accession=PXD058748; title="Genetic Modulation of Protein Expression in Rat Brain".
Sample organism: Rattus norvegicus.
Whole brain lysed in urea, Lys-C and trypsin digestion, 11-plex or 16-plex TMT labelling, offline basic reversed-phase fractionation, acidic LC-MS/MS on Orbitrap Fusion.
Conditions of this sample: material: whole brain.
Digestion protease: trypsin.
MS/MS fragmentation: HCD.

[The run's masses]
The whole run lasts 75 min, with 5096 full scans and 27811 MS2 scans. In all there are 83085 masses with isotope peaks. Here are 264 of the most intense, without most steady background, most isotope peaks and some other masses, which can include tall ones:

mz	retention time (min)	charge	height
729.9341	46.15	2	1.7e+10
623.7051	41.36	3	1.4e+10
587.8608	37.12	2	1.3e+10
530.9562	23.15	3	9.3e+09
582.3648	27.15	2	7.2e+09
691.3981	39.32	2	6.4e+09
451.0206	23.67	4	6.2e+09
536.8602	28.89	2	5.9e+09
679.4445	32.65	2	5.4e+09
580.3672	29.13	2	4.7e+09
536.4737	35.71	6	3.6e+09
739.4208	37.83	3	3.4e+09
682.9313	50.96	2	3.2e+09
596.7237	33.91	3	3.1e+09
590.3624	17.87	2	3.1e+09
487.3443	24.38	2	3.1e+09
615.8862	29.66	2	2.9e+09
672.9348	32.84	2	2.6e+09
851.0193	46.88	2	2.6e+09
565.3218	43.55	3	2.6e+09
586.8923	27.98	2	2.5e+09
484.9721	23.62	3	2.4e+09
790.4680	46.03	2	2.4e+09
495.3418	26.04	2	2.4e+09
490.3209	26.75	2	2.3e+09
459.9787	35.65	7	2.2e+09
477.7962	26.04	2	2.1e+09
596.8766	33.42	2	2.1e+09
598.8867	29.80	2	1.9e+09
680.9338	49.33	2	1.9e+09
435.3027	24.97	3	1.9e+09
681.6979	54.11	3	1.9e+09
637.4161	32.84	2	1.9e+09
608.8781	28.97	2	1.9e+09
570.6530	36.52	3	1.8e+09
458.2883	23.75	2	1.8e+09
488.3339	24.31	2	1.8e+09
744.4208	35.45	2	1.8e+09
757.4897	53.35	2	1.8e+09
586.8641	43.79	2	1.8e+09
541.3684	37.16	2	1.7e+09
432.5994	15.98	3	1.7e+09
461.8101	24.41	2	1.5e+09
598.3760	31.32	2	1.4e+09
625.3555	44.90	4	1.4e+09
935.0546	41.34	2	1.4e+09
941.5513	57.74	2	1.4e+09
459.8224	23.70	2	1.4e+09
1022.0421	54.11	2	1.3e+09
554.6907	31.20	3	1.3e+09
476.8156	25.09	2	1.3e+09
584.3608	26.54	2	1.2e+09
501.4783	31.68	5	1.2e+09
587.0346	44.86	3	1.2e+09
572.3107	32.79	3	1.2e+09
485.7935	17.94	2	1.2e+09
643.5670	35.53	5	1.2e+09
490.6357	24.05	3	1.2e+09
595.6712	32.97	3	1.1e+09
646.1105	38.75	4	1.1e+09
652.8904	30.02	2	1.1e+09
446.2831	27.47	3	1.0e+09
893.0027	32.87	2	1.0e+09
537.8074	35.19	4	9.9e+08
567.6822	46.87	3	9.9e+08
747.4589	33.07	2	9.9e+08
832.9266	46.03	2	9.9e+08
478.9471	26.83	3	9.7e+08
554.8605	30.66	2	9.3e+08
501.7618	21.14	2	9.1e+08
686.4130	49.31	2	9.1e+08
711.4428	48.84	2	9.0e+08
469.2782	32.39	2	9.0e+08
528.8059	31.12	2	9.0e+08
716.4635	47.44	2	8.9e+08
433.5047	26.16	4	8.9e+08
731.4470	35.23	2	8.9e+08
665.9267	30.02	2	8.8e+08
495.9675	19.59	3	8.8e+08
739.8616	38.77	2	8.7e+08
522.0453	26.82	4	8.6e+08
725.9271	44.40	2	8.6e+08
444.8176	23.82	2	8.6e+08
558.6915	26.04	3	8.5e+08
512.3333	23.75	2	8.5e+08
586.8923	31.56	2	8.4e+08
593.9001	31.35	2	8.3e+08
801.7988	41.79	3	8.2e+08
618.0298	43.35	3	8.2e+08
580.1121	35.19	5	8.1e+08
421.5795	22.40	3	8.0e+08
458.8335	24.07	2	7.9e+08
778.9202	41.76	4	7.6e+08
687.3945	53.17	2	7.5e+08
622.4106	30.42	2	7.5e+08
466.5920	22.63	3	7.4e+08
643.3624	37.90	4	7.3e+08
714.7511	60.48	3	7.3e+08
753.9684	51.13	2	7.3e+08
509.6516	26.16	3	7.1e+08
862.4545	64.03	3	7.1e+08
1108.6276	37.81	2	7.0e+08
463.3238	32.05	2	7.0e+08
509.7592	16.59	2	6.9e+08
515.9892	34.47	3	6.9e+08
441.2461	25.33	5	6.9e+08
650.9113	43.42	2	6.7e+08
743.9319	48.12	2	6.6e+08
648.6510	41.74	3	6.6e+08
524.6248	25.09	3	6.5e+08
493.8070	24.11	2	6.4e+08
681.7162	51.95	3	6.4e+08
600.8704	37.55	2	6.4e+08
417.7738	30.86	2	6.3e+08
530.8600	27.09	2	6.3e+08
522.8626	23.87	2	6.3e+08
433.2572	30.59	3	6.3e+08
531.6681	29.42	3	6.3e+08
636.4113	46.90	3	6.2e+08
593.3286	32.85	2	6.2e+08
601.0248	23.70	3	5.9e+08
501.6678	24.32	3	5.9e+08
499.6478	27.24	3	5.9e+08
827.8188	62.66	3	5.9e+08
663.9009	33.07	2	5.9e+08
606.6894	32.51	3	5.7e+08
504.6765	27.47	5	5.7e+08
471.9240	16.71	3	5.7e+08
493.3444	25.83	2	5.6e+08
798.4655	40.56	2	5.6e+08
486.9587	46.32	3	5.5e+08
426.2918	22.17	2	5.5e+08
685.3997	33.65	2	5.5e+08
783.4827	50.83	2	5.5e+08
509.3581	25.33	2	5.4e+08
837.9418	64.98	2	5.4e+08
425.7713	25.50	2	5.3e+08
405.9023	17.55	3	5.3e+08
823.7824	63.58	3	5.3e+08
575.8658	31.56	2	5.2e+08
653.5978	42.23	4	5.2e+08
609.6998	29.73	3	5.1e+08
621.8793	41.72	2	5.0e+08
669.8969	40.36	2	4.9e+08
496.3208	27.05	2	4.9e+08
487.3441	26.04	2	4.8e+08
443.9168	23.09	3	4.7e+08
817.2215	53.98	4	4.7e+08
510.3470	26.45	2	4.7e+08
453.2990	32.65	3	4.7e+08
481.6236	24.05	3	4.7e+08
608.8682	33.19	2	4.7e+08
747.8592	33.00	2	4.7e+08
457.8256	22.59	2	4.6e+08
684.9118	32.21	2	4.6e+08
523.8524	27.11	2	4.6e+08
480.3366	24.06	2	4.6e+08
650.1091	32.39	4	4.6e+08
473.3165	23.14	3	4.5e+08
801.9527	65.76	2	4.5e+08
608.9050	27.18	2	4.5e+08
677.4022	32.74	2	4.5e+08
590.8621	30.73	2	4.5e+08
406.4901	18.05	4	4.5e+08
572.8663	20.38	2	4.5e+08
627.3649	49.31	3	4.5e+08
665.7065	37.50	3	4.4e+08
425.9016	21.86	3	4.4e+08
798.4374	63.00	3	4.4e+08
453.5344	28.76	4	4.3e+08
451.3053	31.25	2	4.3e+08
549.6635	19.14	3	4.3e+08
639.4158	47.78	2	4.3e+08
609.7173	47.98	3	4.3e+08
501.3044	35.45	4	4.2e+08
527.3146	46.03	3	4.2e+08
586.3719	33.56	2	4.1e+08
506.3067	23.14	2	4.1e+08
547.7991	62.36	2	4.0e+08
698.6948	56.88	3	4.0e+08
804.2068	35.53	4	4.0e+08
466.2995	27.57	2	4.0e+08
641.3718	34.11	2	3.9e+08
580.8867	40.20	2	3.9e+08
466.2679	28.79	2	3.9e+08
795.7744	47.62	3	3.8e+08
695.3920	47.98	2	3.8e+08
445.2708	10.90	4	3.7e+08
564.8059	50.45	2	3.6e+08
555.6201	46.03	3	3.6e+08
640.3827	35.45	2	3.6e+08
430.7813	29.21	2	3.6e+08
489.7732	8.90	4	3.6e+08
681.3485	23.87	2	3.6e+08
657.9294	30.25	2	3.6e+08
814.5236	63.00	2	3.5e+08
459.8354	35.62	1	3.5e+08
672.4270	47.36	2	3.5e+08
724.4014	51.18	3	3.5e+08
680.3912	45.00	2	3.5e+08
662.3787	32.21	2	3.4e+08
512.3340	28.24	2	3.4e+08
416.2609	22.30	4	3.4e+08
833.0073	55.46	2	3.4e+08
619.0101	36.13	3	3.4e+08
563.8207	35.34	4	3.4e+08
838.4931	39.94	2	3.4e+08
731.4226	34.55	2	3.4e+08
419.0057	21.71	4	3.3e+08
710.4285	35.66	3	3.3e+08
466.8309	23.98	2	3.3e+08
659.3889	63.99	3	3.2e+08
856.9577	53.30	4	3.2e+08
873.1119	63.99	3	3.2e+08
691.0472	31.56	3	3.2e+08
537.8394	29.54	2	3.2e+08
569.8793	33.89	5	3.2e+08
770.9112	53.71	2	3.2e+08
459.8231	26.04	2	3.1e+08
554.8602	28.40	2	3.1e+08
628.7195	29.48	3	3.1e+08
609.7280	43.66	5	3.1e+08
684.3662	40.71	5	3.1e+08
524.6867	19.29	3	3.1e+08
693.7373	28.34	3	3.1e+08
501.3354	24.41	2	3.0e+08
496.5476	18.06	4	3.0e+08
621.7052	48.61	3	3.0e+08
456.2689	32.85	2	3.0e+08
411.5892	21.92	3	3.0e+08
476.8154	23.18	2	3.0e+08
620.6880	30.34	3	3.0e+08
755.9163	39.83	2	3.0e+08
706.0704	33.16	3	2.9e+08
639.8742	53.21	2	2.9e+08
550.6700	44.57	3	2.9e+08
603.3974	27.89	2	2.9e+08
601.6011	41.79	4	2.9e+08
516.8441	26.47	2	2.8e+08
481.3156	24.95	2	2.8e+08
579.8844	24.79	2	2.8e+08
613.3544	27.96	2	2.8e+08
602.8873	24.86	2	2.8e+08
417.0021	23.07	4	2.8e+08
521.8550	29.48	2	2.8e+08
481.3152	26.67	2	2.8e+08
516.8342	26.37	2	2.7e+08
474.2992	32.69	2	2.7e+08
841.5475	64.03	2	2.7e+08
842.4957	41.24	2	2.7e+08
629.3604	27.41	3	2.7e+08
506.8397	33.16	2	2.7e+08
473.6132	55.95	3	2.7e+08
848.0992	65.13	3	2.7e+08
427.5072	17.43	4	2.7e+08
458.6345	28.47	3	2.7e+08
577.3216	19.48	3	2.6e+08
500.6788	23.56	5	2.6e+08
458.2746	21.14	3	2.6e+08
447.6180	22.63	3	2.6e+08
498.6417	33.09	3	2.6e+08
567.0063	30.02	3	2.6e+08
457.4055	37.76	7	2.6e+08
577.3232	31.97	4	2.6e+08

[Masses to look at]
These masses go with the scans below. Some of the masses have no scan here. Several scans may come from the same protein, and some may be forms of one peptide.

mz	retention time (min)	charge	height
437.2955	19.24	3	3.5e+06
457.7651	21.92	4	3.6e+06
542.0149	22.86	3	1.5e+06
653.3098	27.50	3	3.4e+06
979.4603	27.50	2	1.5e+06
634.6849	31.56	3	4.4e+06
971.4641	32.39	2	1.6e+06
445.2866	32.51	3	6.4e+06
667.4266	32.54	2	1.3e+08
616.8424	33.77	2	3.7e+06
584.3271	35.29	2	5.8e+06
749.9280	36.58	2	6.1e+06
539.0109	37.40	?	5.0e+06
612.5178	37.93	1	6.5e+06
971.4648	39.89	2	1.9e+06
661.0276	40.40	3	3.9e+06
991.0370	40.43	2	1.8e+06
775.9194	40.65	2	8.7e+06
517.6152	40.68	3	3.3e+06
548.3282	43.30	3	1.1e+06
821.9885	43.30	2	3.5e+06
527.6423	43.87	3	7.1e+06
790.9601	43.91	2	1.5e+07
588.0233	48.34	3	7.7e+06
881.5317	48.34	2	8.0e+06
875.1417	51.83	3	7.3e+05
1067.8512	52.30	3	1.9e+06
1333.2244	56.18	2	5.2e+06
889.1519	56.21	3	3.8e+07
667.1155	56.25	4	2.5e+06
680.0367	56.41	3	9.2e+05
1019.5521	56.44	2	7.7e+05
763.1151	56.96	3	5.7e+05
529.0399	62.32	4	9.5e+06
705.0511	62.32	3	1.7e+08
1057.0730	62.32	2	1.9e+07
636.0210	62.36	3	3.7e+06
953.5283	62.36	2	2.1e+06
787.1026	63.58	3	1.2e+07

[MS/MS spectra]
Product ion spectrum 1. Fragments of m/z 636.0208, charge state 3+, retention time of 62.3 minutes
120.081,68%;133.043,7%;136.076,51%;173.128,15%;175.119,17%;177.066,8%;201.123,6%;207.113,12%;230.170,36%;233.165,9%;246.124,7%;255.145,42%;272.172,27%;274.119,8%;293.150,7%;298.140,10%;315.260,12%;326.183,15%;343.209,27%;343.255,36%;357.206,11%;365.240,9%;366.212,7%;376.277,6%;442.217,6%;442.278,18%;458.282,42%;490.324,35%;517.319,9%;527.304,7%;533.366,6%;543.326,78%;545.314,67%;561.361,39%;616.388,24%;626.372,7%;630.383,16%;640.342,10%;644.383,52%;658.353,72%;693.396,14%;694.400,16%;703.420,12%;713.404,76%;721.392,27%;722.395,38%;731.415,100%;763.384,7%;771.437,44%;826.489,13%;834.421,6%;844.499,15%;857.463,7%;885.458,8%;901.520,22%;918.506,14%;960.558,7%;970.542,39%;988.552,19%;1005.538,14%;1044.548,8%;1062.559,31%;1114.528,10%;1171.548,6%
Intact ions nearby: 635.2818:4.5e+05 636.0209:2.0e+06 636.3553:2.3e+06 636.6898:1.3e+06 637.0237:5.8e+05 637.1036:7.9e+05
Fragment matches:
175.119	y1 +R
272.172	y2 +P
343.209	y3 +A
442.278	y4 +V
543.326	y5 +T
658.353	y6 +D
771.437	y7 +L
918.506	y8 +F
1005.538	y9 +S
1062.559	y10 +G
343.255	b1 +[+229.1629]-L
458.282	b2 +D
545.314	b3 +S
644.383	b4 +V
731.415	b5 +S
844.499	b6 +I
901.520	b7 +G
988.552	b8 +S
255.145	y2-NH3
326.183	y3-NH3
640.342	y6-H2O
1044.548	y10-H2O
527.304	b3-H2O
626.372	b4-H2O
713.404	b5-H2O
826.489	b6-H2O
970.542	b8-H2O
315.260	a1
517.319	a3
616.388	a4
703.420	a5
960.558	a8
173.128	SI-CO internal
201.123	SI internal
120.081	immonium F
230.170	whole tag
Interpretation: [+229.1629]-LDSVSIGSFLDTVAPR
How sure: near certain, 99%
Competing matches: -

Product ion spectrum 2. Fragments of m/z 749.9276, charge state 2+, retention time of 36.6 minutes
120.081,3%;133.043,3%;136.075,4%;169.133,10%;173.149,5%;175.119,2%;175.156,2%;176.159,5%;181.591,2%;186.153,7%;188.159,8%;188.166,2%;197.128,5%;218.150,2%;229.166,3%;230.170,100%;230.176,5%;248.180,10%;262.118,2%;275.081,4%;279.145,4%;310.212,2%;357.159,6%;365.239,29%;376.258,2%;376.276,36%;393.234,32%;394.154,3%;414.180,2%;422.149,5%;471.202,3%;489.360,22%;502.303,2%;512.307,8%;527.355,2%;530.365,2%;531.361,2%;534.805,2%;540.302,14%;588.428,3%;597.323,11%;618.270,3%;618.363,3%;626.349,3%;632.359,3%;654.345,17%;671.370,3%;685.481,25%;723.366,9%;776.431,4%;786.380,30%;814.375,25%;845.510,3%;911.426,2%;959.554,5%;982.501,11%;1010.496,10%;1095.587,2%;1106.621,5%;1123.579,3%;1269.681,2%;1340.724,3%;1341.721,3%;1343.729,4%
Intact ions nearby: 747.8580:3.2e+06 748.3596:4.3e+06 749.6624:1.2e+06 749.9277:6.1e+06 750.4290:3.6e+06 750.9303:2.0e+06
Fragment matches:
376.276	y1 +K[+229.1629]
489.360	y2 +I
588.428	y3 +V
685.481	y4 +P
845.510	y5 +C[+57.0215]
959.554	y7 +GG
1106.621	y8 +F
393.234	b1 +[+229.1629]-Y
540.302	b2 +F
597.323	b3 +G
654.345	b4 +G
814.375	b5 +C[+57.0215]
911.426	b6 +P
1010.496	b7 +V
1123.579	b8 +I
365.239	a1
512.307	a2
626.349	a4
786.380	a5
982.501	a7
1095.587	a8
169.133	PV-CO internal
197.128	PV internal
262.118	FGG internal
275.081	GGC[+57.0215] internal
310.212	PVI internal
357.159	C[+57.0215]PV internal
414.180	GC[+57.0215]PV internal
422.149	FGGC[+57.0215] internal
120.081	immonium F
133.043	immonium C(cam)
136.075	immonium Y
230.170	whole tag
Interpretation: [+229.1629]-YFGGC[+57.0215]PVIK[+229.1629]
How sure: near certain, 99%
Competing matches: -

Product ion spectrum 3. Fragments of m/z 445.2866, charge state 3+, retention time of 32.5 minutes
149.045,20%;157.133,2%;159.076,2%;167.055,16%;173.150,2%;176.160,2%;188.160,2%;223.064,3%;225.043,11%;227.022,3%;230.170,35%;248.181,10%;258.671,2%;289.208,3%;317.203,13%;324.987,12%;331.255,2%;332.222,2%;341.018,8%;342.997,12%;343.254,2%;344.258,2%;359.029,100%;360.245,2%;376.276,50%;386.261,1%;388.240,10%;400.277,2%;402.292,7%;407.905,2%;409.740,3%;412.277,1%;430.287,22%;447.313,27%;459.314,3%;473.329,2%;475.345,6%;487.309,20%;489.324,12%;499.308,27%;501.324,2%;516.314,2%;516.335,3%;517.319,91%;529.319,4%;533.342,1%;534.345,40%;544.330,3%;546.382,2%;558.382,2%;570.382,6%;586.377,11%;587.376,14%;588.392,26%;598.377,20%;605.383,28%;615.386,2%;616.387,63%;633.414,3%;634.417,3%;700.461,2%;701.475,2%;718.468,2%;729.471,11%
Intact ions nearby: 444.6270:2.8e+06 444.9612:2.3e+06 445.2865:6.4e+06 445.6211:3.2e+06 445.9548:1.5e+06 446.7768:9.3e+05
Fragment matches:
376.276	y1 +K[+229.1629]
447.313	y2 +A
534.345	y3 +S
605.383	y4 +A
718.468	y5 +I
317.203	b1 +[+229.1629]-S
430.287	b2 +L
517.319	b3 +S
616.387	b4 +V
729.471	b5 +I
516.335	y3-H2O
258.671	y3-H2O++
587.376	y4-H2O
700.461	y5-H2O
412.277	b2-H2O
499.308	b3-H2O
598.377	b4-H2O
289.208	a1
402.292	a2
489.324	a3
588.392	a4
701.475	a5
159.076	AS internal
230.170	whole tag
Interpretation: [+229.1629]-SLSVIASAK[+229.1629]
How sure: near certain, 99%
Competing matches: -

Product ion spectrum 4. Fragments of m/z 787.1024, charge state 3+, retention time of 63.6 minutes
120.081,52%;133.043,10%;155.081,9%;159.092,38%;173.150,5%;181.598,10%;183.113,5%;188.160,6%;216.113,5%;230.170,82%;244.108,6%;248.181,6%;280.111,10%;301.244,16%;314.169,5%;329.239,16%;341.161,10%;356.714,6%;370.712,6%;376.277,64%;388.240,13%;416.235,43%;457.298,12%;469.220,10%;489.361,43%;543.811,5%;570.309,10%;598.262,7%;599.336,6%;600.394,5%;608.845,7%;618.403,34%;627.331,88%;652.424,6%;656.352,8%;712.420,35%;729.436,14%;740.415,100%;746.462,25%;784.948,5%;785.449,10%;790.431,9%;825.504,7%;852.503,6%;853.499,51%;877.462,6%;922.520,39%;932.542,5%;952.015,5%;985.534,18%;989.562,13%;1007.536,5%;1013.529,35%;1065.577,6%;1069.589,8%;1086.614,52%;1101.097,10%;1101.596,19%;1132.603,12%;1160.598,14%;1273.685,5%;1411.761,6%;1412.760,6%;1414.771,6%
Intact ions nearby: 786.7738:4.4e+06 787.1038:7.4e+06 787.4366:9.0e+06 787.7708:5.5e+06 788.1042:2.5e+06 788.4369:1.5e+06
Fragment matches:
376.277	y1 +K[+229.1629]
489.361	y2 +I
618.403	y3 +E
746.462	y4 +Q
932.542	y5 +W
989.562	y6 +G
1086.614	y7 +P
543.811	y7++
416.235	b2 +[+229.1629]-GE
570.309	b4 +PG
627.331	b5 +G
740.415	b6 +I
853.499	b7 +L
1013.529	b8 +C[+57.0215]
1160.598	b9 +F
1273.685	b10 +L
600.394	y3-H2O
729.436	y4-NH3
1069.589	y7-NH3
388.240	a2
599.336	a5
712.420	a6
825.504	a7
985.534	a8
1132.603	a9
155.081	PG internal
216.113	GW-CO internal
244.108	GW internal
341.161	PGW internal
469.220	PGWQ internal
598.262	PGWQE internal
120.081	immonium F
133.043	immonium C(cam)
159.092	immonium W
230.170	whole tag
Interpretation: [+229.1629]-GEPGGILC[+57.0215]FLPGWQEIK[+229.1629]
How sure: near certain, 99%
Competing matches: -

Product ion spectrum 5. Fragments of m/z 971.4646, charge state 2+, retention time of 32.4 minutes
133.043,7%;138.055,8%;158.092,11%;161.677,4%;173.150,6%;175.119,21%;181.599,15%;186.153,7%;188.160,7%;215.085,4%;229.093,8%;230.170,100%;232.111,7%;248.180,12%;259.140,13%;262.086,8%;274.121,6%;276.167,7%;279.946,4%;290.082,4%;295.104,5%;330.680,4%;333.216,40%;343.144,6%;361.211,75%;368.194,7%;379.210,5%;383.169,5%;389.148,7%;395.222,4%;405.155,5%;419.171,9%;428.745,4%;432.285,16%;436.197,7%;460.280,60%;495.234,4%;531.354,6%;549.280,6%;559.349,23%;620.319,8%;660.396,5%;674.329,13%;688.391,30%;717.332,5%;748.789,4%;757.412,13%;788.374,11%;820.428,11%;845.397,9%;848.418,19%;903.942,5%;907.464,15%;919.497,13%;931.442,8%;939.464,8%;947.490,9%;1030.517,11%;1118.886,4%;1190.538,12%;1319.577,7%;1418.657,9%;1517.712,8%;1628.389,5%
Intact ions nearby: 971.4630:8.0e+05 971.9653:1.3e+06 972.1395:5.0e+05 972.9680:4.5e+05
Fragment matches:
175.119	y1 +R
276.167	y2 +T
436.197	y3 +C[+57.0215]
549.280	y4 +I
620.319	y5 +A
361.211	b1 +[+229.1629]-M
460.280	b2 +V
559.349	b3 +V
688.391	b4 +E
848.418	b5 +C[+57.0215]
947.490	b6 +V
158.092	y1-NH3
259.140	y2-NH3
419.171	y3-NH3
717.332	y6-NH3
931.442	y8-CH4SO
1030.517	y9-CH4SO
1190.538	y10-CH4SO
1319.577	y11-CH4SO
1418.657	y12-CH4SO
1517.712	y13-CH4SO
333.216	a1
432.285	a2
531.354	a3
660.396	a4
820.428	a5
919.497	a6
939.464	precursor-CH4SO++
229.093	NN internal
262.086	M[+15.9949]N internal
274.121	IC[+57.0215] internal
290.082	EC[+57.0215] internal
389.148	VEC[+57.0215] internal
133.043	immonium C(cam)
230.170	whole tag
Interpretation: [+229.1629]-MVVEC[+57.0215]VM[+15.9949]NNAIC[+57.0215]TR
How sure: near certain, 99%
Competing matches: -

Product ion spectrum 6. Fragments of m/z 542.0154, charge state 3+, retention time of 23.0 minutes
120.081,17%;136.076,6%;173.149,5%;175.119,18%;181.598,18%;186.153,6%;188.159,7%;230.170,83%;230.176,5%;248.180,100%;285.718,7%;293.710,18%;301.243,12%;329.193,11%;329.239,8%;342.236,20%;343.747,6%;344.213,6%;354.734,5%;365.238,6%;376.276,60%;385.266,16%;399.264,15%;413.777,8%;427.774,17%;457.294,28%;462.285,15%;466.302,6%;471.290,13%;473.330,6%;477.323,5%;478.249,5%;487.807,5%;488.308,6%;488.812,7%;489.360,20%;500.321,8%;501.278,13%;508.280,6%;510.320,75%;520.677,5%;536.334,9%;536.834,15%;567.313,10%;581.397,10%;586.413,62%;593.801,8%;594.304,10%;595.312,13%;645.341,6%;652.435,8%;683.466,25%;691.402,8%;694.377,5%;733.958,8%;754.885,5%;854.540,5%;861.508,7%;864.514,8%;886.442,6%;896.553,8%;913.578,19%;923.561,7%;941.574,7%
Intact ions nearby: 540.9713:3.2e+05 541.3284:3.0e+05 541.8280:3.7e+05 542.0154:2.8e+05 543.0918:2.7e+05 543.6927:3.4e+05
Fragment matches:
376.276	y1 +K[+229.1629]
489.360	y2 +L
586.413	y3 +P
293.710	y3++
683.466	y4 +P
342.236	y4++
399.264	b5++
854.540	b6 +G
427.774	b6++
941.574	b7 +S
471.290	b7++
581.397	b3-NH3
652.435	b4-NH3
923.561	b7-H2O
462.285	b7-H2O++
913.578	a7
230.170	whole tag
Interpretation: [+229.1629]-RLVAQGSPPLK[+229.1629]
How sure: near certain, 99%
Competing matches: -

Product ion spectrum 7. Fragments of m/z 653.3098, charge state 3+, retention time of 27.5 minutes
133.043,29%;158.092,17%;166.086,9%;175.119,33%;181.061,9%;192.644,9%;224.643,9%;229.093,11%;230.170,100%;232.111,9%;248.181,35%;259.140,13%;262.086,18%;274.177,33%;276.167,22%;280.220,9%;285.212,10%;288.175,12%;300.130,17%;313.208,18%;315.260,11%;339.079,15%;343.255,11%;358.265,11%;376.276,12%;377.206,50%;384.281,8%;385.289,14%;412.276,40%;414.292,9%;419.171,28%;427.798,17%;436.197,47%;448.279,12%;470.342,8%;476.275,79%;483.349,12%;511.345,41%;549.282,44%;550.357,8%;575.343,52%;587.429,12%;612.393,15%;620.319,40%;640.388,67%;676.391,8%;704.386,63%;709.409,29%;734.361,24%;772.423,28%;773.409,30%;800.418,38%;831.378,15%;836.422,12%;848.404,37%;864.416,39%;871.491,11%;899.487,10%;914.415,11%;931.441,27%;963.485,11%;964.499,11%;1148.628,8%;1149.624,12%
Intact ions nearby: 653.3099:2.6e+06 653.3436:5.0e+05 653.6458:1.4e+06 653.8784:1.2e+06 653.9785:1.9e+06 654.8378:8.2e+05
Compared with scan 5, this peptide measures about 15.99 Da heavier. Recurring here: scan 5's y1, y2, y3, y4 and y5. Moved by the same mass: scan 5's b1 to 377.206, b2 to 476.275, b3 to 575.343, b4 to 704.386, b5 to 864.416.
Fragment matches:
175.119	y1 +R
276.167	y2 +T
436.197	y3 +C[+57.0215]
549.282	y4 +I
620.319	y5 +A
734.361	y6 +N
848.404	y7 +N
377.206	b1 +[+229.1629]-M[+15.9949]
476.275	b2 +V
575.343	b3 +V
704.386	b4 +E
864.416	b5 +C[+57.0215]
963.485	b6 +V
158.092	y1-NH3
259.140	y2-NH3
419.171	y3-NH3
831.378	y7-NH3
931.441	y8-CH4SO
412.276	b2-CH4SO
511.345	b3-CH4SO
640.388	b4-CH4SO
800.418	b5-CH4SO
899.487	b6-CH4SO
448.279	a2
676.391	a4
836.422	a5
229.093	NN internal
262.086	M[+15.9949]N internal
300.130	NNA internal
133.043	immonium C(cam)
230.170	whole tag
Interpretation: [+229.1629]-M[+15.9949]VVEC[+57.0215]VM[+15.9949]NNAIC[+57.0215]TR
How sure: near certain, 99%
Competing matches: -

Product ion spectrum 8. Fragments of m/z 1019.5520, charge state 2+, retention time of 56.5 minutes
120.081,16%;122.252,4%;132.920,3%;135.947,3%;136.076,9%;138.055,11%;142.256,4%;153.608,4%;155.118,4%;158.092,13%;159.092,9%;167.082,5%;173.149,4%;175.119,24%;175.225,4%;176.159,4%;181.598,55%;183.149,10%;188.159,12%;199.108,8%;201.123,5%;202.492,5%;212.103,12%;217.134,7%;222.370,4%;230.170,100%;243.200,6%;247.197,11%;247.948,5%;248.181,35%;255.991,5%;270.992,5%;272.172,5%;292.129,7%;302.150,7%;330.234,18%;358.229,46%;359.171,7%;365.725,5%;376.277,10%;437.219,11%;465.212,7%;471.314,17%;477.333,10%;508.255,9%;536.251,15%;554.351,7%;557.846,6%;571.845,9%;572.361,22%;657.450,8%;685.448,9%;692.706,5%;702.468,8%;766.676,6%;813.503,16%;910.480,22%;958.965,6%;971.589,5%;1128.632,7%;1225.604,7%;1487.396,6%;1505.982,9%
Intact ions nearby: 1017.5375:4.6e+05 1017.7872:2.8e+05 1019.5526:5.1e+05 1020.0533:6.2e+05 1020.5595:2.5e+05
Fragment matches:
175.119	y1 +R
910.480	y8
1225.604	y10 +WE
358.229	b1 +[+229.1629]-Q
471.314	b2 +L
572.361	b3 +T
685.448	b4 +L
813.503	b5 +Q
1128.632	b7 +WE
158.092	y1-NH3
554.351	b3-H2O
330.234	a1
657.450	a4
292.129	GYA internal
302.150	PFG internal
465.212	PFGY internal
536.251	PFGYA internal
120.081	immonium F
136.076	immonium Y
159.092	immonium W
230.170	whole tag
Interpretation: [+229.1629]-QLTLQWEPFGYAVTR
How sure: very likely, 85%
Competing matches: -

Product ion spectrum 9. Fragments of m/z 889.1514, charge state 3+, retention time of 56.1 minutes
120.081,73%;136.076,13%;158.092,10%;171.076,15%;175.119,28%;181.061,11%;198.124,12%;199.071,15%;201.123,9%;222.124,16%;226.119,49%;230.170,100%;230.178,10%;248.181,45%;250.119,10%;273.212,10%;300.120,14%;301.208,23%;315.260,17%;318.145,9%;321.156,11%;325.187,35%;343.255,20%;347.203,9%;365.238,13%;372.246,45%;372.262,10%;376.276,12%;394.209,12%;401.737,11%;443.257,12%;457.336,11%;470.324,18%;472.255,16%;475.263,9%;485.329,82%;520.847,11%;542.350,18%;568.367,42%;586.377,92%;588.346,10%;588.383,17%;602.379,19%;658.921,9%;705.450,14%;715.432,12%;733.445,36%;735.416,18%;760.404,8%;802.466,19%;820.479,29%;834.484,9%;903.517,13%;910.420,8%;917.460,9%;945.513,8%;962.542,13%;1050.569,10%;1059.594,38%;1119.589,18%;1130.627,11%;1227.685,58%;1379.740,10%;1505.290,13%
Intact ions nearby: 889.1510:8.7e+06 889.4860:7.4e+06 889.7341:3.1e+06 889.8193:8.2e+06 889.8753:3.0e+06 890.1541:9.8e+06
Fragment matches:
175.119	y1 +R
347.203	y3 +AT
475.263	y4 +Q
588.346	y5 +L
735.416	y6 +F
834.484	y7 +V
962.542	y8 +Q
1059.594	y9 +P
1130.627	y10 +A
1227.685	y11 +P
301.208	b1 +[+229.1629]-A
372.246	b2 +A
485.329	b3 +I
586.377	b4 +T
733.445	b5 +F
820.479	b6 +S
1050.569	b8 +TE
158.092	y1-NH3
945.513	y8-NH3
568.367	b4-H2O
715.432	b5-H2O
802.466	b6-H2O
903.517	b7-H2O
1119.589	b9-H2O
273.212	a1
457.336	a3
705.450	a5
198.124	PQ-CO internal
201.123	SL internal
226.119	PQ internal
325.187	PQV internal
394.209	PAPQ internal
472.255	PQVF internal
120.081	immonium F
230.170	whole tag
Interpretation: [+229.1629]-AAITFSTESLSTPAPQVFLQATR
How sure: near certain, 99%
Competing matches: -

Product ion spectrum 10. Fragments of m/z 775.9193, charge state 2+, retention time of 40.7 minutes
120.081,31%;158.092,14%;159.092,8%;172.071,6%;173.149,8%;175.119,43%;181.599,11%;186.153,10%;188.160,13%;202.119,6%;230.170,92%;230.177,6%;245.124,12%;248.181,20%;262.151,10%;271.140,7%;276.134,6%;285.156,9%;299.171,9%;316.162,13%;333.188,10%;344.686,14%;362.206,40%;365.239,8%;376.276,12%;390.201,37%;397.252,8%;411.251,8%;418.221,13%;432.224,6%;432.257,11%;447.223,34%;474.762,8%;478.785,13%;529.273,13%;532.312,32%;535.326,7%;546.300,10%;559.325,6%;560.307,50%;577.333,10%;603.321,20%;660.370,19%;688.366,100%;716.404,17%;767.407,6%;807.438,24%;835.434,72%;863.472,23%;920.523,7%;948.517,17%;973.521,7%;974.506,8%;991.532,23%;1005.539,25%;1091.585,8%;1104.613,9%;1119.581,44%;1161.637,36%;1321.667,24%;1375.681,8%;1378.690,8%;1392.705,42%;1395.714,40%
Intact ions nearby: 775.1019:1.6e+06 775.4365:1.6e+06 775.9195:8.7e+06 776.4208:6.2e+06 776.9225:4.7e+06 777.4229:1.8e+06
Fragment matches:
175.119	y1 +R
262.151	y2 +S
333.188	y3 +A
432.257	y4 +V
546.300	y5 +N
603.321	y6 +G
716.404	y7 +L
863.472	y8 +F
991.532	y9 +Q
1104.613	y10 +L
1161.637	y11 +G
390.201	b1 +[+229.1629]-C[+57.0215]
447.223	b2 +G
560.307	b3 +L
688.366	b4 +Q
835.434	b5 +F
948.517	b6 +L
1005.539	b7 +G
1119.581	b8 +N
158.092	y1-NH3
245.124	y2-NH3
316.162	y3-NH3
529.273	y5-NH3
973.521	y9-H2O
974.506	y9-NH3
362.206	a1
532.312	a3
660.370	a4
807.438	a5
920.523	a6
1091.585	a8
767.407	precursor-NH3++
172.071	GN internal
271.140	GNV internal
276.134	QF internal
285.156	LGN internal
299.171	GLQ internal
432.224	FLGN internal
120.081	immonium F
230.170	whole tag
Interpretation: [+229.1629]-C[+57.0215]GLQFLGNVASR
How sure: near certain, 99%
Competing matches: -

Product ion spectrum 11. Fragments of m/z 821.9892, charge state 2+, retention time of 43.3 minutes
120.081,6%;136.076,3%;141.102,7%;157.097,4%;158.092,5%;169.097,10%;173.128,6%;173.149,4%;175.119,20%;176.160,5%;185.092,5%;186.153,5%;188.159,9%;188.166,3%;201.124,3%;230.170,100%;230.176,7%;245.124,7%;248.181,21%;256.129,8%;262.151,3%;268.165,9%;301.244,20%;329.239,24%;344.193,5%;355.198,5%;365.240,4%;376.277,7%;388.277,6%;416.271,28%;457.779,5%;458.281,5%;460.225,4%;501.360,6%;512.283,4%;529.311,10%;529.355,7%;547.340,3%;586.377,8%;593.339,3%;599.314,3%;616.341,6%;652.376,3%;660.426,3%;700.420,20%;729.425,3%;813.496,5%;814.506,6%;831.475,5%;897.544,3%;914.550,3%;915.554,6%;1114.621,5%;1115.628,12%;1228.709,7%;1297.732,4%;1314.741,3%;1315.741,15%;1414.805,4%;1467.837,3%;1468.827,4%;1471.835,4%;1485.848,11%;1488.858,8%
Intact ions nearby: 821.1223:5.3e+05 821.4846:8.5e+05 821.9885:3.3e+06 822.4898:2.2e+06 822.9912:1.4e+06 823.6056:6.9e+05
Fragment matches:
175.119	y1 +R
262.151	y2 +S
529.311	y5 +PAV
616.341	y6 +S
729.425	y7 +L
1114.621	y11
1314.741	y13 +SI
329.239	b1 +[+229.1629]-V
416.271	b2 +S
529.355	b3 +I
586.377	b4 +G
700.420	b5 +N
813.496	b6 +I
914.550	b7 +T
158.092	y1-NH3
245.124	y2-NH3
344.193	y3-NH3
512.283	y5-NH3
599.314	y6-NH3
301.244	a1
388.277	a2
501.360	a3
256.129	SPA internal
268.165	PAV internal
355.198	SPAV internal
230.170	whole tag
Interpretation: [+229.1629]-VSIGNITLSPAVSR
How sure: near certain, 99%
Competing matches: -

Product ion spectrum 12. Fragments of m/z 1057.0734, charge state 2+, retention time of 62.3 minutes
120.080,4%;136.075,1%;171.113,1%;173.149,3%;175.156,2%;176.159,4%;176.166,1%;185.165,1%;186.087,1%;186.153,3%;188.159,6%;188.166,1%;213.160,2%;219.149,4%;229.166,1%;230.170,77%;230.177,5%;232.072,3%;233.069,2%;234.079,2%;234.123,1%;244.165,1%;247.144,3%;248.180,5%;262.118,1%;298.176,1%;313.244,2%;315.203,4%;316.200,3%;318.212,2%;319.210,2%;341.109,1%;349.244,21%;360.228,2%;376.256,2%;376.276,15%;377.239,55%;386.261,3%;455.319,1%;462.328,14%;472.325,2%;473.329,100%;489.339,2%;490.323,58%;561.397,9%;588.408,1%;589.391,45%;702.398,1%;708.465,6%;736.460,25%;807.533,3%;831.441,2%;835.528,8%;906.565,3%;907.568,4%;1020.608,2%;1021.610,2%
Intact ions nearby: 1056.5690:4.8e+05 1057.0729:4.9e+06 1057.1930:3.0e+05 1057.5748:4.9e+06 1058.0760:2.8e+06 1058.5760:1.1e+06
Fragment matches:
376.276	y1 +K[+229.1629]
473.329	y2 +P
702.398	y4 +ND
831.441	y5 +E
377.239	b1 +[+229.1629]-F
490.323	b2 +L
589.391	b3 +V
736.460	b4 +F
835.528	b5 +V
906.565	b6 +A
1020.608	b7 +N
455.319	y2-H2O
349.244	a1
462.328	a2
561.397	a3
708.465	a4
807.533	a5
171.113	VA internal
185.165	LV-CO internal
186.087	AN internal
213.160	LV internal
219.149	VF-CO internal
234.123	NF-CO internal
247.144	VF internal
262.118	NF internal
360.228	LVF internal
120.080	immonium F
230.170	whole tag
907.568	b6 isotope
1021.610	b7 isotope
Interpretation: [+229.1629]-FLVFVANFDENDPK[+229.1629]
How sure: near certain, 99%
Competing matches: -

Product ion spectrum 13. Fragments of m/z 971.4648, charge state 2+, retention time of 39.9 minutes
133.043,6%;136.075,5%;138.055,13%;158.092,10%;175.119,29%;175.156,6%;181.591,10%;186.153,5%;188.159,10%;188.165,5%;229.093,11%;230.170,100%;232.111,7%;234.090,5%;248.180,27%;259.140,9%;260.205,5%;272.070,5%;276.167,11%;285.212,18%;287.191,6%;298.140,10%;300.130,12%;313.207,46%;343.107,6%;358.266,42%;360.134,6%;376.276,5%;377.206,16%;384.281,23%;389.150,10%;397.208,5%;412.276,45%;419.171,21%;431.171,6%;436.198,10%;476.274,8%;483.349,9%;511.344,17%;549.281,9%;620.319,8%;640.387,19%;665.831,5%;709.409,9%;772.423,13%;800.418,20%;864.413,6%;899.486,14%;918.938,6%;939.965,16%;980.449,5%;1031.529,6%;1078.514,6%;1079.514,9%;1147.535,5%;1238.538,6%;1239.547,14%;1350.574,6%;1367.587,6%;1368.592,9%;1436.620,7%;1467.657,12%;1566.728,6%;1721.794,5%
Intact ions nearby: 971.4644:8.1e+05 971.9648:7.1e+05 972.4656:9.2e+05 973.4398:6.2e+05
The same precursor as scan 5, but 7 min later. A modification may sit on another residue here, which would move the fragments between the two sites. Shared peaks include that scan's y1, y2, y3, y4 and y5.
Fragment matches:
175.119	y1 +R
276.167	y2 +T
436.198	y3 +C[+57.0215]
549.281	y4 +I
620.319	y5 +A
1078.514	y9
1238.538	y10 +C[+57.0215]
1367.587	y11 +E
377.206	b1 +[+229.1629]-M[+15.9949]
476.274	b2 +V
864.413	b5 +VEC[+57.0215]
158.092	y1-NH3
259.140	y2-NH3
419.171	y3-NH3
412.276	b2-CH4SO
511.344	b3-CH4SO
640.387	b4-CH4SO
800.418	b5-CH4SO
899.486	b6-CH4SO
133.043	immonium C(cam)
230.170	whole tag
1368.592	y11 isotope
Interpretation: [+229.1629]-M[+15.9949]VVEC[+57.0215]VMNNAIC[+57.0215]TR
How sure: near certain, 99%
Competing matches: -

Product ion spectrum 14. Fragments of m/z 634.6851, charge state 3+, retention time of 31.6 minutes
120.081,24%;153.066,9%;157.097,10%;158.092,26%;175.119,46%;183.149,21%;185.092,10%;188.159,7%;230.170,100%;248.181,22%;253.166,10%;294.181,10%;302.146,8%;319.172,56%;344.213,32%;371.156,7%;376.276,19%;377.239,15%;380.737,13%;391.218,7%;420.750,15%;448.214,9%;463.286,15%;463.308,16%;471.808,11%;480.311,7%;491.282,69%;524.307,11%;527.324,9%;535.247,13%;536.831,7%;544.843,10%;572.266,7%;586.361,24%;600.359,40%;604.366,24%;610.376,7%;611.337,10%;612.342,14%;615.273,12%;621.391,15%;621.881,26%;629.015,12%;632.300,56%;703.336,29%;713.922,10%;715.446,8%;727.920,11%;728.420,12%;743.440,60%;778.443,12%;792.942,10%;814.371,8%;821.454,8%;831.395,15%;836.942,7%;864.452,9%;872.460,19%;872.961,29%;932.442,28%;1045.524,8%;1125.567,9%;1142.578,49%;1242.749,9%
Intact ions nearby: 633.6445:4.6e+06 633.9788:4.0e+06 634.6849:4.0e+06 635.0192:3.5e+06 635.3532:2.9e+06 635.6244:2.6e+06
Fragment matches:
175.119	y1 +R
319.172	y3 +GS
448.214	y4 +E
535.247	y5 +S
632.300	y6 +P
703.336	y7 +A
831.395	y8 +Q
932.442	y9 +T
1045.524	y10 +L
1142.578	y11 +P
344.213	b1 +[+229.1629]-N
491.282	b2 +F
604.366	b3 +L
380.737	b4++ +R
600.359	b8++
727.920	b11++ +APS
158.092	y1-NH3
302.146	y3-NH3
615.273	y6-NH3
814.371	y8-NH3
743.440	b4-NH3
420.750	b5-NH3++
527.324	b7-H2O++
463.286	a2
629.015	precursor-NH3+++
157.097	PS-CO internal
185.092	PS internal
371.156	PSEG internal
120.081	immonium F
230.170	whole tag
728.420	b11++ isotope
Interpretation: [+229.1629]-NFLRPLTQAPSEGSR
How sure: near certain, 99%
Competing matches: -

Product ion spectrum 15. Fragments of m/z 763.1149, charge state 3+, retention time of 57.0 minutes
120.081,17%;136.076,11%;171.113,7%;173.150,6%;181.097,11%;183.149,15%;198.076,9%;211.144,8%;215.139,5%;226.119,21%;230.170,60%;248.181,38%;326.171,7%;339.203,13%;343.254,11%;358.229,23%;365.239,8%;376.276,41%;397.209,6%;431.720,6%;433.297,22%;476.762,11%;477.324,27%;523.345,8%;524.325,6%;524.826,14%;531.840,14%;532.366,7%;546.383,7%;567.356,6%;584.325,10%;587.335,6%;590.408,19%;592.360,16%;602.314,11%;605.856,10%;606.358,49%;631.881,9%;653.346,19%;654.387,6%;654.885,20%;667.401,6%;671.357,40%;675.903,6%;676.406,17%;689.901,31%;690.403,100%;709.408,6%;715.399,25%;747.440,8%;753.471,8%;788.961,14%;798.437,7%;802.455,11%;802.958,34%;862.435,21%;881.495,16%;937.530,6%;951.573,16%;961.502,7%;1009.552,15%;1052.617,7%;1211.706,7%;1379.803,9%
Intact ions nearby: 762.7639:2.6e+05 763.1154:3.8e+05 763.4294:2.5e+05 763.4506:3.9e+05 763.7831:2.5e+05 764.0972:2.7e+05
Fragment matches:
376.276	y1 +K[+229.1629]
477.324	y2 +T
590.408	y3 +I
753.471	y4 +Y
951.573	y6 +PT
1052.617	y7 +T
358.229	b1 +[+229.1629]-Q
584.325	b3 +PE
671.357	b4 +S
881.495	b6 +PL
1009.552	b7 +Q
653.346	b4-H2O
339.203	PLQ internal
136.076	immonium Y
230.170	whole tag
Interpretation: [+229.1629]-QPESPLQLLTPTYITK[+229.1629]
How sure: near certain, 99%
Competing matches: -
Likely interfering peptide: [+229.1629]-WADLM[+15.9949]VVAPLDANTLGK[+229.1629] (3+), giving y2 433.297, y3 546.383, b3 602.314, b4 715.399, b5 862.435, b6 961.502

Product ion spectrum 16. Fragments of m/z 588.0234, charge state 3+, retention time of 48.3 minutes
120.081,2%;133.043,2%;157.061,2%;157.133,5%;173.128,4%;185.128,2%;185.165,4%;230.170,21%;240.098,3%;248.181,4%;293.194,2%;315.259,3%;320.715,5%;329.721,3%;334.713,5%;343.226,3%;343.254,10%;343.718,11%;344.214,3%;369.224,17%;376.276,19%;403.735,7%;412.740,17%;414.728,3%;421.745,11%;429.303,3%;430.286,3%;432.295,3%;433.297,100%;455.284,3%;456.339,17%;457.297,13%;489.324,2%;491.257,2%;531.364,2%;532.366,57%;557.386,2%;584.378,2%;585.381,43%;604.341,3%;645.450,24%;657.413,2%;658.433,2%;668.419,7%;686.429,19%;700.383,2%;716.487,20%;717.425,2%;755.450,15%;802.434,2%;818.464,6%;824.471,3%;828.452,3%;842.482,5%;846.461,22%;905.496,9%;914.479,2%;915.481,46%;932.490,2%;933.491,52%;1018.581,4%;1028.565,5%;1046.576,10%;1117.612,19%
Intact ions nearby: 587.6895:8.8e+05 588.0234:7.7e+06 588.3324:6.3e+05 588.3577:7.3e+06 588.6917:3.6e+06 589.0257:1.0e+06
Fragment matches:
376.276	y1 +K[+229.1629]
433.297	y2 +G
532.366	y3 +V
645.450	y4 +L
716.487	y5 +A
343.254	b1 +[+229.1629]-L
456.339	b2 +L
585.381	b3 +E
686.429	b4 +T
846.461	b5 +C[+57.0215]
933.491	b6 +S
1046.576	b7 +I
1117.612	b8 +A
668.419	b4-H2O
828.452	b5-H2O
915.481	b6-H2O
1028.565	b7-H2O
315.259	a1
557.386	a3
658.433	a4
818.464	a5
905.496	a6
1018.581	a7
157.133	IA-CO internal
185.128	IA internal
133.043	immonium C(cam)
230.170	whole tag
Interpretation: [+229.1629]-LLETC[+57.0215]SIALVGK[+229.1629]
How sure: near certain, 99%
Competing matches: -

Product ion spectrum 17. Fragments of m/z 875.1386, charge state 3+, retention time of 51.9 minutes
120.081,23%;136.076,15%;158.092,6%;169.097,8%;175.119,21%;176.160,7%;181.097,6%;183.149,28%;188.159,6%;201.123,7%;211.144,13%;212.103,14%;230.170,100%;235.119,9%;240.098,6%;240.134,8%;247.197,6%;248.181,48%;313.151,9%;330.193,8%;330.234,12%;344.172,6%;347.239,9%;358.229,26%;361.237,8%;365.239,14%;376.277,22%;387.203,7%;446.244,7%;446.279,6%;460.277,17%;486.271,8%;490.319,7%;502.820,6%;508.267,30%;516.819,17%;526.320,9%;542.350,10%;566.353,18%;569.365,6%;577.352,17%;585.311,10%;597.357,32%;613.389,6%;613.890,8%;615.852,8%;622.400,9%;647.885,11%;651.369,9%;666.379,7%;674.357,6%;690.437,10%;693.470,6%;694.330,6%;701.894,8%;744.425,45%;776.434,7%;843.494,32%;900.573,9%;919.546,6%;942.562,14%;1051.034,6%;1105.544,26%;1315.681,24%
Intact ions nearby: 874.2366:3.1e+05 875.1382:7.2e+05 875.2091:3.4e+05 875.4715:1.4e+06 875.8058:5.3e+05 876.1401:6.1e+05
Fragment matches:
175.119	y1 +R
508.267	y3 +FW
694.330	y5 +AD
1105.544	y9
1315.681	y11 +PL
358.229	b1 +[+229.1629]-Q
526.320	b3 +PA
597.357	b4 +A
744.425	b5 +F
843.494	b6 +V
942.562	b7 +V
158.092	y1-NH3
344.172	y2-NH3
330.234	a1
569.365	a4
240.134	PAA internal
313.151	PNT internal
387.203	PAAF internal
486.271	PAAFV internal
120.081	immonium F
230.170	whole tag
Interpretation: [+229.1629]-QPAAFVVTQHPLPNTVADFWR
How sure: near certain, 99%
Competing matches: -

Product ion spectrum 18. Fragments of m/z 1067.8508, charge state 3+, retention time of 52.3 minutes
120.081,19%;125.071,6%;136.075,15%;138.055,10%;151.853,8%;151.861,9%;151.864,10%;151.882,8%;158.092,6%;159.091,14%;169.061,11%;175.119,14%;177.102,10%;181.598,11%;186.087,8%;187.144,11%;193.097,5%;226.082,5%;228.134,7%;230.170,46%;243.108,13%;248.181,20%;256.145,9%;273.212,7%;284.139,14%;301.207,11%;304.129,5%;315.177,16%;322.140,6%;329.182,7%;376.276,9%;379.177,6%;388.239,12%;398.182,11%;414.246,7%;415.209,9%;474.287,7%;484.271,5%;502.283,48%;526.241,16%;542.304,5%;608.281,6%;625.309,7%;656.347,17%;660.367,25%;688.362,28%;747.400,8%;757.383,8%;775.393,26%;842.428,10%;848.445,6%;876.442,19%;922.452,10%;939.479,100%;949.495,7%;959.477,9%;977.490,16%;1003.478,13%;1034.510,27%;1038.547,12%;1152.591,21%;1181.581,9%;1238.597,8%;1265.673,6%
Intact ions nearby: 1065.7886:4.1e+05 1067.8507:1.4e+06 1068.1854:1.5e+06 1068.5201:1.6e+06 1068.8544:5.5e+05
Fragment matches:
175.119	y1 +R
379.177	y3 +GM[+15.9949]
1003.478	y8
301.207	b1 +[+229.1629]-A
388.239	b2 +S
502.283	b3 +N
688.362	b4 +W
775.393	b5 +S
876.442	b6 +T
977.490	b7 +T
1034.510	b8 +G
1181.581	b9 +F
1238.597	b10 +G
158.092	y1-NH3
315.177	y3-CH4SO
414.246	y4-CH4SO
542.304	y5-CH4SO
656.347	y6-CH4SO
842.428	y7-CH4SO
939.479	y8-CH4SO
1038.547	y9-CH4SO
1152.591	y10-CH4SO
1265.673	y11-CH4SO
484.271	b3-H2O
757.383	b5-H2O
959.477	b7-H2O
273.212	a1
474.287	a3
660.367	a4
747.400	a5
848.445	a6
949.495	a7
243.108	GQG internal
304.129	GYT-H2O internal
322.140	GYT internal
329.182	TIN internal
398.182	PWN internal
526.241	PWNQ internal
625.309	PWNQV internal
120.081	immonium F
136.075	immonium Y
159.091	immonium W
230.170	whole tag
Interpretation: [+229.1629]-ASNWSTTGFGQGQGYTINVPWNQVGM[+15.9949]R
How sure: near certain, 99%
Competing matches: -

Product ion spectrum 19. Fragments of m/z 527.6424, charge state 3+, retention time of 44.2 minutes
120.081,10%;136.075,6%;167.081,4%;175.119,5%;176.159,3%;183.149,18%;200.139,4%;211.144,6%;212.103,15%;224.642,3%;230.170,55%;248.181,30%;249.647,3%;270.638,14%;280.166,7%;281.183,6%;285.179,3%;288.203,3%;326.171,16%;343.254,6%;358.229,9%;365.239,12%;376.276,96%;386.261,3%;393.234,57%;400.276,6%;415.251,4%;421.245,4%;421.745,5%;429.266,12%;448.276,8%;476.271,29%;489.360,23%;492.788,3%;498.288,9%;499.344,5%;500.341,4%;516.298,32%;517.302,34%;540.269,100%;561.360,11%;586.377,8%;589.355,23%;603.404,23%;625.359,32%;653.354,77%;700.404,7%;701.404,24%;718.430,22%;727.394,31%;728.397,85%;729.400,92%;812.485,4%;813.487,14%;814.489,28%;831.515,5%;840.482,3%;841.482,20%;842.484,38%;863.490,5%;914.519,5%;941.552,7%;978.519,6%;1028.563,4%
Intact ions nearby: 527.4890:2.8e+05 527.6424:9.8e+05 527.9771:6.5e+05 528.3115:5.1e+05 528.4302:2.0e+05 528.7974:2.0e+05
Fragment matches:
376.276	y1 +K[+229.1629]
489.360	y2 +L
603.404	y3 +N
718.430	y4 +D
831.515	y5 +L
393.234	b1 +[+229.1629]-Y
540.269	b2 +M[+15.9949]
653.354	b3 +L
863.490	b5 +PL
978.519	b6 +D
586.377	y3-NH3
701.404	y4-NH3
814.489	y5-NH3
476.271	b2-CH4SO
589.355	b3-CH4SO
914.519	b6-CH4SO
1028.563	b7-CH4SO
365.239	a1
625.359	a3
183.149	LP-CO internal
211.144	LP internal
326.171	PLD internal
136.075	immonium Y
230.170	whole tag
Interpretation: [+229.1629]-YM[+15.9949]LPLDNLK[+229.1629]
How sure: near certain, 99%
Competing matches: -

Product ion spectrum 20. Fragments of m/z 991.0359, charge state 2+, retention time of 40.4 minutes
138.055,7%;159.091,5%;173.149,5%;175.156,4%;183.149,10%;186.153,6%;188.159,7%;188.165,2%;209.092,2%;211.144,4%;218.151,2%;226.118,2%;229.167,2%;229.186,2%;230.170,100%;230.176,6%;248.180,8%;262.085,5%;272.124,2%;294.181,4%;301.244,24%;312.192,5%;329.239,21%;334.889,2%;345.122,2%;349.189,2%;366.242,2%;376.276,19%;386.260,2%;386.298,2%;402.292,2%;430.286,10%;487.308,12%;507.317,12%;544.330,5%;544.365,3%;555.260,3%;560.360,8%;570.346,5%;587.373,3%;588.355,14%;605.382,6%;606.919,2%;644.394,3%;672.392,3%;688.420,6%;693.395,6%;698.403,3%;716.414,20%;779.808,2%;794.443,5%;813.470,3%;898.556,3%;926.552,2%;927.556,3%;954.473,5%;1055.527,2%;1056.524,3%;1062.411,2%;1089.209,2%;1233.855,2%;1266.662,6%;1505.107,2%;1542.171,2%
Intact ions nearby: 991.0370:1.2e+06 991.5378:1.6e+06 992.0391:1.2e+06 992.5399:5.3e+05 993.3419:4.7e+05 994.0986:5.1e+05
Fragment matches:
376.276	y1 +K[+229.1629]
507.317	y2 +M
693.395	y3 +W
794.443	y4 +T
954.473	y5 +C[+57.0215]
1055.527	y6 +T
329.239	b1 +[+229.1629]-V
430.286	b2 +T
487.308	b3 +G
588.355	b4 +T
716.414	b5 +Q
813.470	b6 +P
926.552	b7 +I
570.346	b4-H2O
698.403	b5-H2O
301.244	a1
402.292	a2
560.360	a4
688.420	a5
898.556	a7
294.181	PIT-H2O internal
312.192	PIT internal
159.091	immonium W
230.170	whole tag
1056.524	y6 isotope
Interpretation: [+229.1629]-VTGTQPITC[+57.0215]TWMK[+229.1629]
How sure: near certain, 99%
Competing matches: -

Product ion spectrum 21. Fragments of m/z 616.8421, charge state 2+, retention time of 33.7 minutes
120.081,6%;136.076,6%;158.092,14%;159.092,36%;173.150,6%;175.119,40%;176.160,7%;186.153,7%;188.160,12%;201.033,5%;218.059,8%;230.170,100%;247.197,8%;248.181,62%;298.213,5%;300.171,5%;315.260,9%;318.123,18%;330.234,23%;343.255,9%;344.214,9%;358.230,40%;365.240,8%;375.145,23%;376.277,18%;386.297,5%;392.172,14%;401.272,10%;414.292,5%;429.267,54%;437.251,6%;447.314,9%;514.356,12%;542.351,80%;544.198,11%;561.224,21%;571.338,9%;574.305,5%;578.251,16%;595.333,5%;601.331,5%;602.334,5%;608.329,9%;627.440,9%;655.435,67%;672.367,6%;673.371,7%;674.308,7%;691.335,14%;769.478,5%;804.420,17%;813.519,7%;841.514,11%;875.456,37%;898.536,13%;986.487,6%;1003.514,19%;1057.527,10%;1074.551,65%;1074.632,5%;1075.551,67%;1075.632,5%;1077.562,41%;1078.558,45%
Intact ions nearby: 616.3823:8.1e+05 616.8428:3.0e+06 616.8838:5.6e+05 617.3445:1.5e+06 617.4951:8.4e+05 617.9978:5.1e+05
Fragment matches:
175.119	y1 +R
392.172	y3 +GC[+57.0215]
578.251	y4 +W
691.335	y5 +L
804.420	y6 +L
875.456	y7 +A
358.230	b1 +[+229.1629]-Q
429.267	b2 +A
542.351	b3 +L
655.435	b4 +L
841.514	b5 +W
898.536	b6 +G
158.092	y1-NH3
318.123	y2-NH3
375.145	y3-NH3
561.224	y4-NH3
674.308	y5-NH3
330.234	a1
401.272	a2
514.356	a3
627.440	a4
813.519	a5
608.329	precursor-NH3++
218.059	GC[+57.0215] internal
298.213	ALL internal
300.171	LW internal
159.092	immonium W
230.170	whole tag
Interpretation: [+229.1629]-QALLWGC[+57.0215]R
How sure: near certain, 99%
Competing matches: -

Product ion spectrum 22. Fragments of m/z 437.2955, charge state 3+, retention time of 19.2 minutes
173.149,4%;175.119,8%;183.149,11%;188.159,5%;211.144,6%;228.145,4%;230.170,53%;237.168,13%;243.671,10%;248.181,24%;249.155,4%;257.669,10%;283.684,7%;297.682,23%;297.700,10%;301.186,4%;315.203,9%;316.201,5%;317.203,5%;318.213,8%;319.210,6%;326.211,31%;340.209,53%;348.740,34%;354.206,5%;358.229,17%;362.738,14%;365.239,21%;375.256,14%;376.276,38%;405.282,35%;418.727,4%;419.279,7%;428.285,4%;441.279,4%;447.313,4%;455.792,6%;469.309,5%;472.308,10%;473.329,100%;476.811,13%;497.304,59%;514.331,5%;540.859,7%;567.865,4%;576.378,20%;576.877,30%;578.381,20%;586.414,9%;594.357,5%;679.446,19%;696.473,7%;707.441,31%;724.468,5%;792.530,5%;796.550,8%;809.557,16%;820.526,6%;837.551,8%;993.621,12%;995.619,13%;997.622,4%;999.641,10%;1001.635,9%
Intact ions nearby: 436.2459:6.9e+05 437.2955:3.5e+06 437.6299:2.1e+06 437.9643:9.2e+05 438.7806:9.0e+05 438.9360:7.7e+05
Fragment matches:
376.276	y1 +K[+229.1629]
473.329	y2 +P
237.168	y2++
586.414	y3 +L
796.550	y5 +PL
358.229	b1 +[+229.1629]-Q
514.331	b2 +R
257.669	b2++
724.468	b4 +PL
362.738	b4++
837.551	b5 +L
419.279	b5++
497.304	b2-NH3
249.155	b2-NH3++
594.357	b3-NH3
297.682	b3-NH3++
707.441	b4-NH3
820.526	b5-NH3
696.473	a4
809.557	a5
230.170	whole tag
Interpretation: [+229.1629]-QRPLLPK[+229.1629]
How sure: near certain, 98%
Competing matches: -

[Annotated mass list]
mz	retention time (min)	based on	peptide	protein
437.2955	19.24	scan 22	[+229.1629]-QRPLLPK[+229.1629]	Zmynd8
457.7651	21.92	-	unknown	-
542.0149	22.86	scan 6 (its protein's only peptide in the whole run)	[+229.1629]-RLVAQGSPPLK[+229.1629]	Ehhadh (rests on one peptide)
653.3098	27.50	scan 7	[+229.1629]-M[+15.9949]VVEC[+57.0215]VM[+15.9949]NNAIC[+57.0215]TR	Fabp5
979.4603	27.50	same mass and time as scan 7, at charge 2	[+229.1629]-M[+15.9949]VVEC[+57.0215]VM[+15.9949]NNAIC[+57.0215]TR	Fabp5
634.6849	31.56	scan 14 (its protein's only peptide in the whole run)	[+229.1629]-NFLRPLTQAPSEGSR	Dennd4b (rests on one peptide)
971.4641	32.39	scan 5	[+229.1629]-MVVEC[+57.0215]VM[+15.9949]NNAIC[+57.0215]TR	Fabp5
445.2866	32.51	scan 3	[+229.1629]-SLSVIASAK[+229.1629]	Gpr158
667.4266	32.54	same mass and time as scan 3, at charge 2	[+229.1629]-SLSVIASAK[+229.1629]	Gpr158
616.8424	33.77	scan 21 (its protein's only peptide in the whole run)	[+229.1629]-QALLWGC[+57.0215]R	Plcb3 (rests on one peptide)
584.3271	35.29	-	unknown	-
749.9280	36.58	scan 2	[+229.1629]-YFGGC[+57.0215]PVIK[+229.1629]	Dhx30
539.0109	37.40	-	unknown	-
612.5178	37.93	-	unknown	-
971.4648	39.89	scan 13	[+229.1629]-M[+15.9949]VVEC[+57.0215]VMNNAIC[+57.0215]TR	Fabp5
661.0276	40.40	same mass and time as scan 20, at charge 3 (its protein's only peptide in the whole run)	[+229.1629]-VTGTQPITC[+57.0215]TWMK[+229.1629]	Mylk (rests on one peptide)
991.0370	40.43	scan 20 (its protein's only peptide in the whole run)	[+229.1629]-VTGTQPITC[+57.0215]TWMK[+229.1629]	Mylk (rests on one peptide)
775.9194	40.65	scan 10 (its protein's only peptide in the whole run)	[+229.1629]-C[+57.0215]GLQFLGNVASR	Atxn10 (rests on one peptide)
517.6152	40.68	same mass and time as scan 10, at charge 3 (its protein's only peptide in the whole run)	[+229.1629]-C[+57.0215]GLQFLGNVASR	Atxn10 (rests on one peptide)
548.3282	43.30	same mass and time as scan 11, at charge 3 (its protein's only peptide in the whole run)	[+229.1629]-VSIGNITLSPAVSR	Fcho2 (rests on one peptide)
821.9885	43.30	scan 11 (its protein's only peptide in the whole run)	[+229.1629]-VSIGNITLSPAVSR	Fcho2 (rests on one peptide)
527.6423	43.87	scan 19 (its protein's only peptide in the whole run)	[+229.1629]-YM[+15.9949]LPLDNLK[+229.1629]	Dnm3 (or a close relative) (rests on one peptide)
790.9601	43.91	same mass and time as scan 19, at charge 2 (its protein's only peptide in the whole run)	[+229.1629]-YM[+15.9949]LPLDNLK[+229.1629]	Dnm3 (or a close relative) (rests on one peptide)
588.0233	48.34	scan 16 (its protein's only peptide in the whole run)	[+229.1629]-LLETC[+57.0215]SIALVGK[+229.1629]	Ctps1 (rests on one peptide)
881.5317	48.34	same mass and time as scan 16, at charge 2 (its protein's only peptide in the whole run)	[+229.1629]-LLETC[+57.0215]SIALVGK[+229.1629]	Ctps1 (rests on one peptide)
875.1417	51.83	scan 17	[+229.1629]-QPAAFVVTQHPLPNTVADFWR	Ptprt
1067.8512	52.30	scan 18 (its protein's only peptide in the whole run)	[+229.1629]-ASNWSTTGFGQGQGYTINVPWNQVGM[+15.9949]R	Hdac6 (rests on one peptide)
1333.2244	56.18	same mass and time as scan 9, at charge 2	[+229.1629]-AAITFSTESLSTPAPQVFLQATR	Gpr158
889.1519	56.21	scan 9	[+229.1629]-AAITFSTESLSTPAPQVFLQATR	Gpr158
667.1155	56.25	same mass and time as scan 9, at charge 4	[+229.1629]-AAITFSTESLSTPAPQVFLQATR	Gpr158
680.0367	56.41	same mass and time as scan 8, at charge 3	[+229.1629]-QLTLQWEPFGYAVTR	Ptprt
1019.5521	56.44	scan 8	[+229.1629]-QLTLQWEPFGYAVTR	Ptprt
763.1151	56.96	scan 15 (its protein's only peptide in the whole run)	[+229.1629]-QPESPLQLLTPTYITK[+229.1629]	Senp8 (rests on one peptide)
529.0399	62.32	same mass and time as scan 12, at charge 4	[+229.1629]-FLVFVANFDENDPK[+229.1629]	Gdi1
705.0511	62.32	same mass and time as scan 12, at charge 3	[+229.1629]-FLVFVANFDENDPK[+229.1629]	Gdi1
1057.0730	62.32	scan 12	[+229.1629]-FLVFVANFDENDPK[+229.1629]	Gdi1
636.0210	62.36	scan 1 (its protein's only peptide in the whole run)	[+229.1629]-LDSVSIGSFLDTVAPR	Lurap1 (rests on one peptide)
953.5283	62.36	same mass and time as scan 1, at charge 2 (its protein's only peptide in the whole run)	[+229.1629]-LDSVSIGSFLDTVAPR	Lurap1 (rests on one peptide)
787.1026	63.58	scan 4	[+229.1629]-GEPGGILC[+57.0215]FLPGWQEIK[+229.1629]	Dhx30

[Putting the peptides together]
- Scans 2 and 4: 2 peptides of ATP-dependent RNA helicase DHX30 (Dhx30, Q5BJS0). These scans cover residues 602-610 and 666-682 of its 1194 residues.
- Scans 3 and 9: 2 peptides of Metabotropic glycine receptor (Gpr158, D4A6L0). These scans cover residues 174-196 and 902-910 of its 1202 residues.
- Scans 8 and 17: 2 peptides of protein-tyrosine-phosphatase (Ptprt, A0ABK0M3K7). These scans cover residues 406-420 and 1284-1304 of its 1483 residues.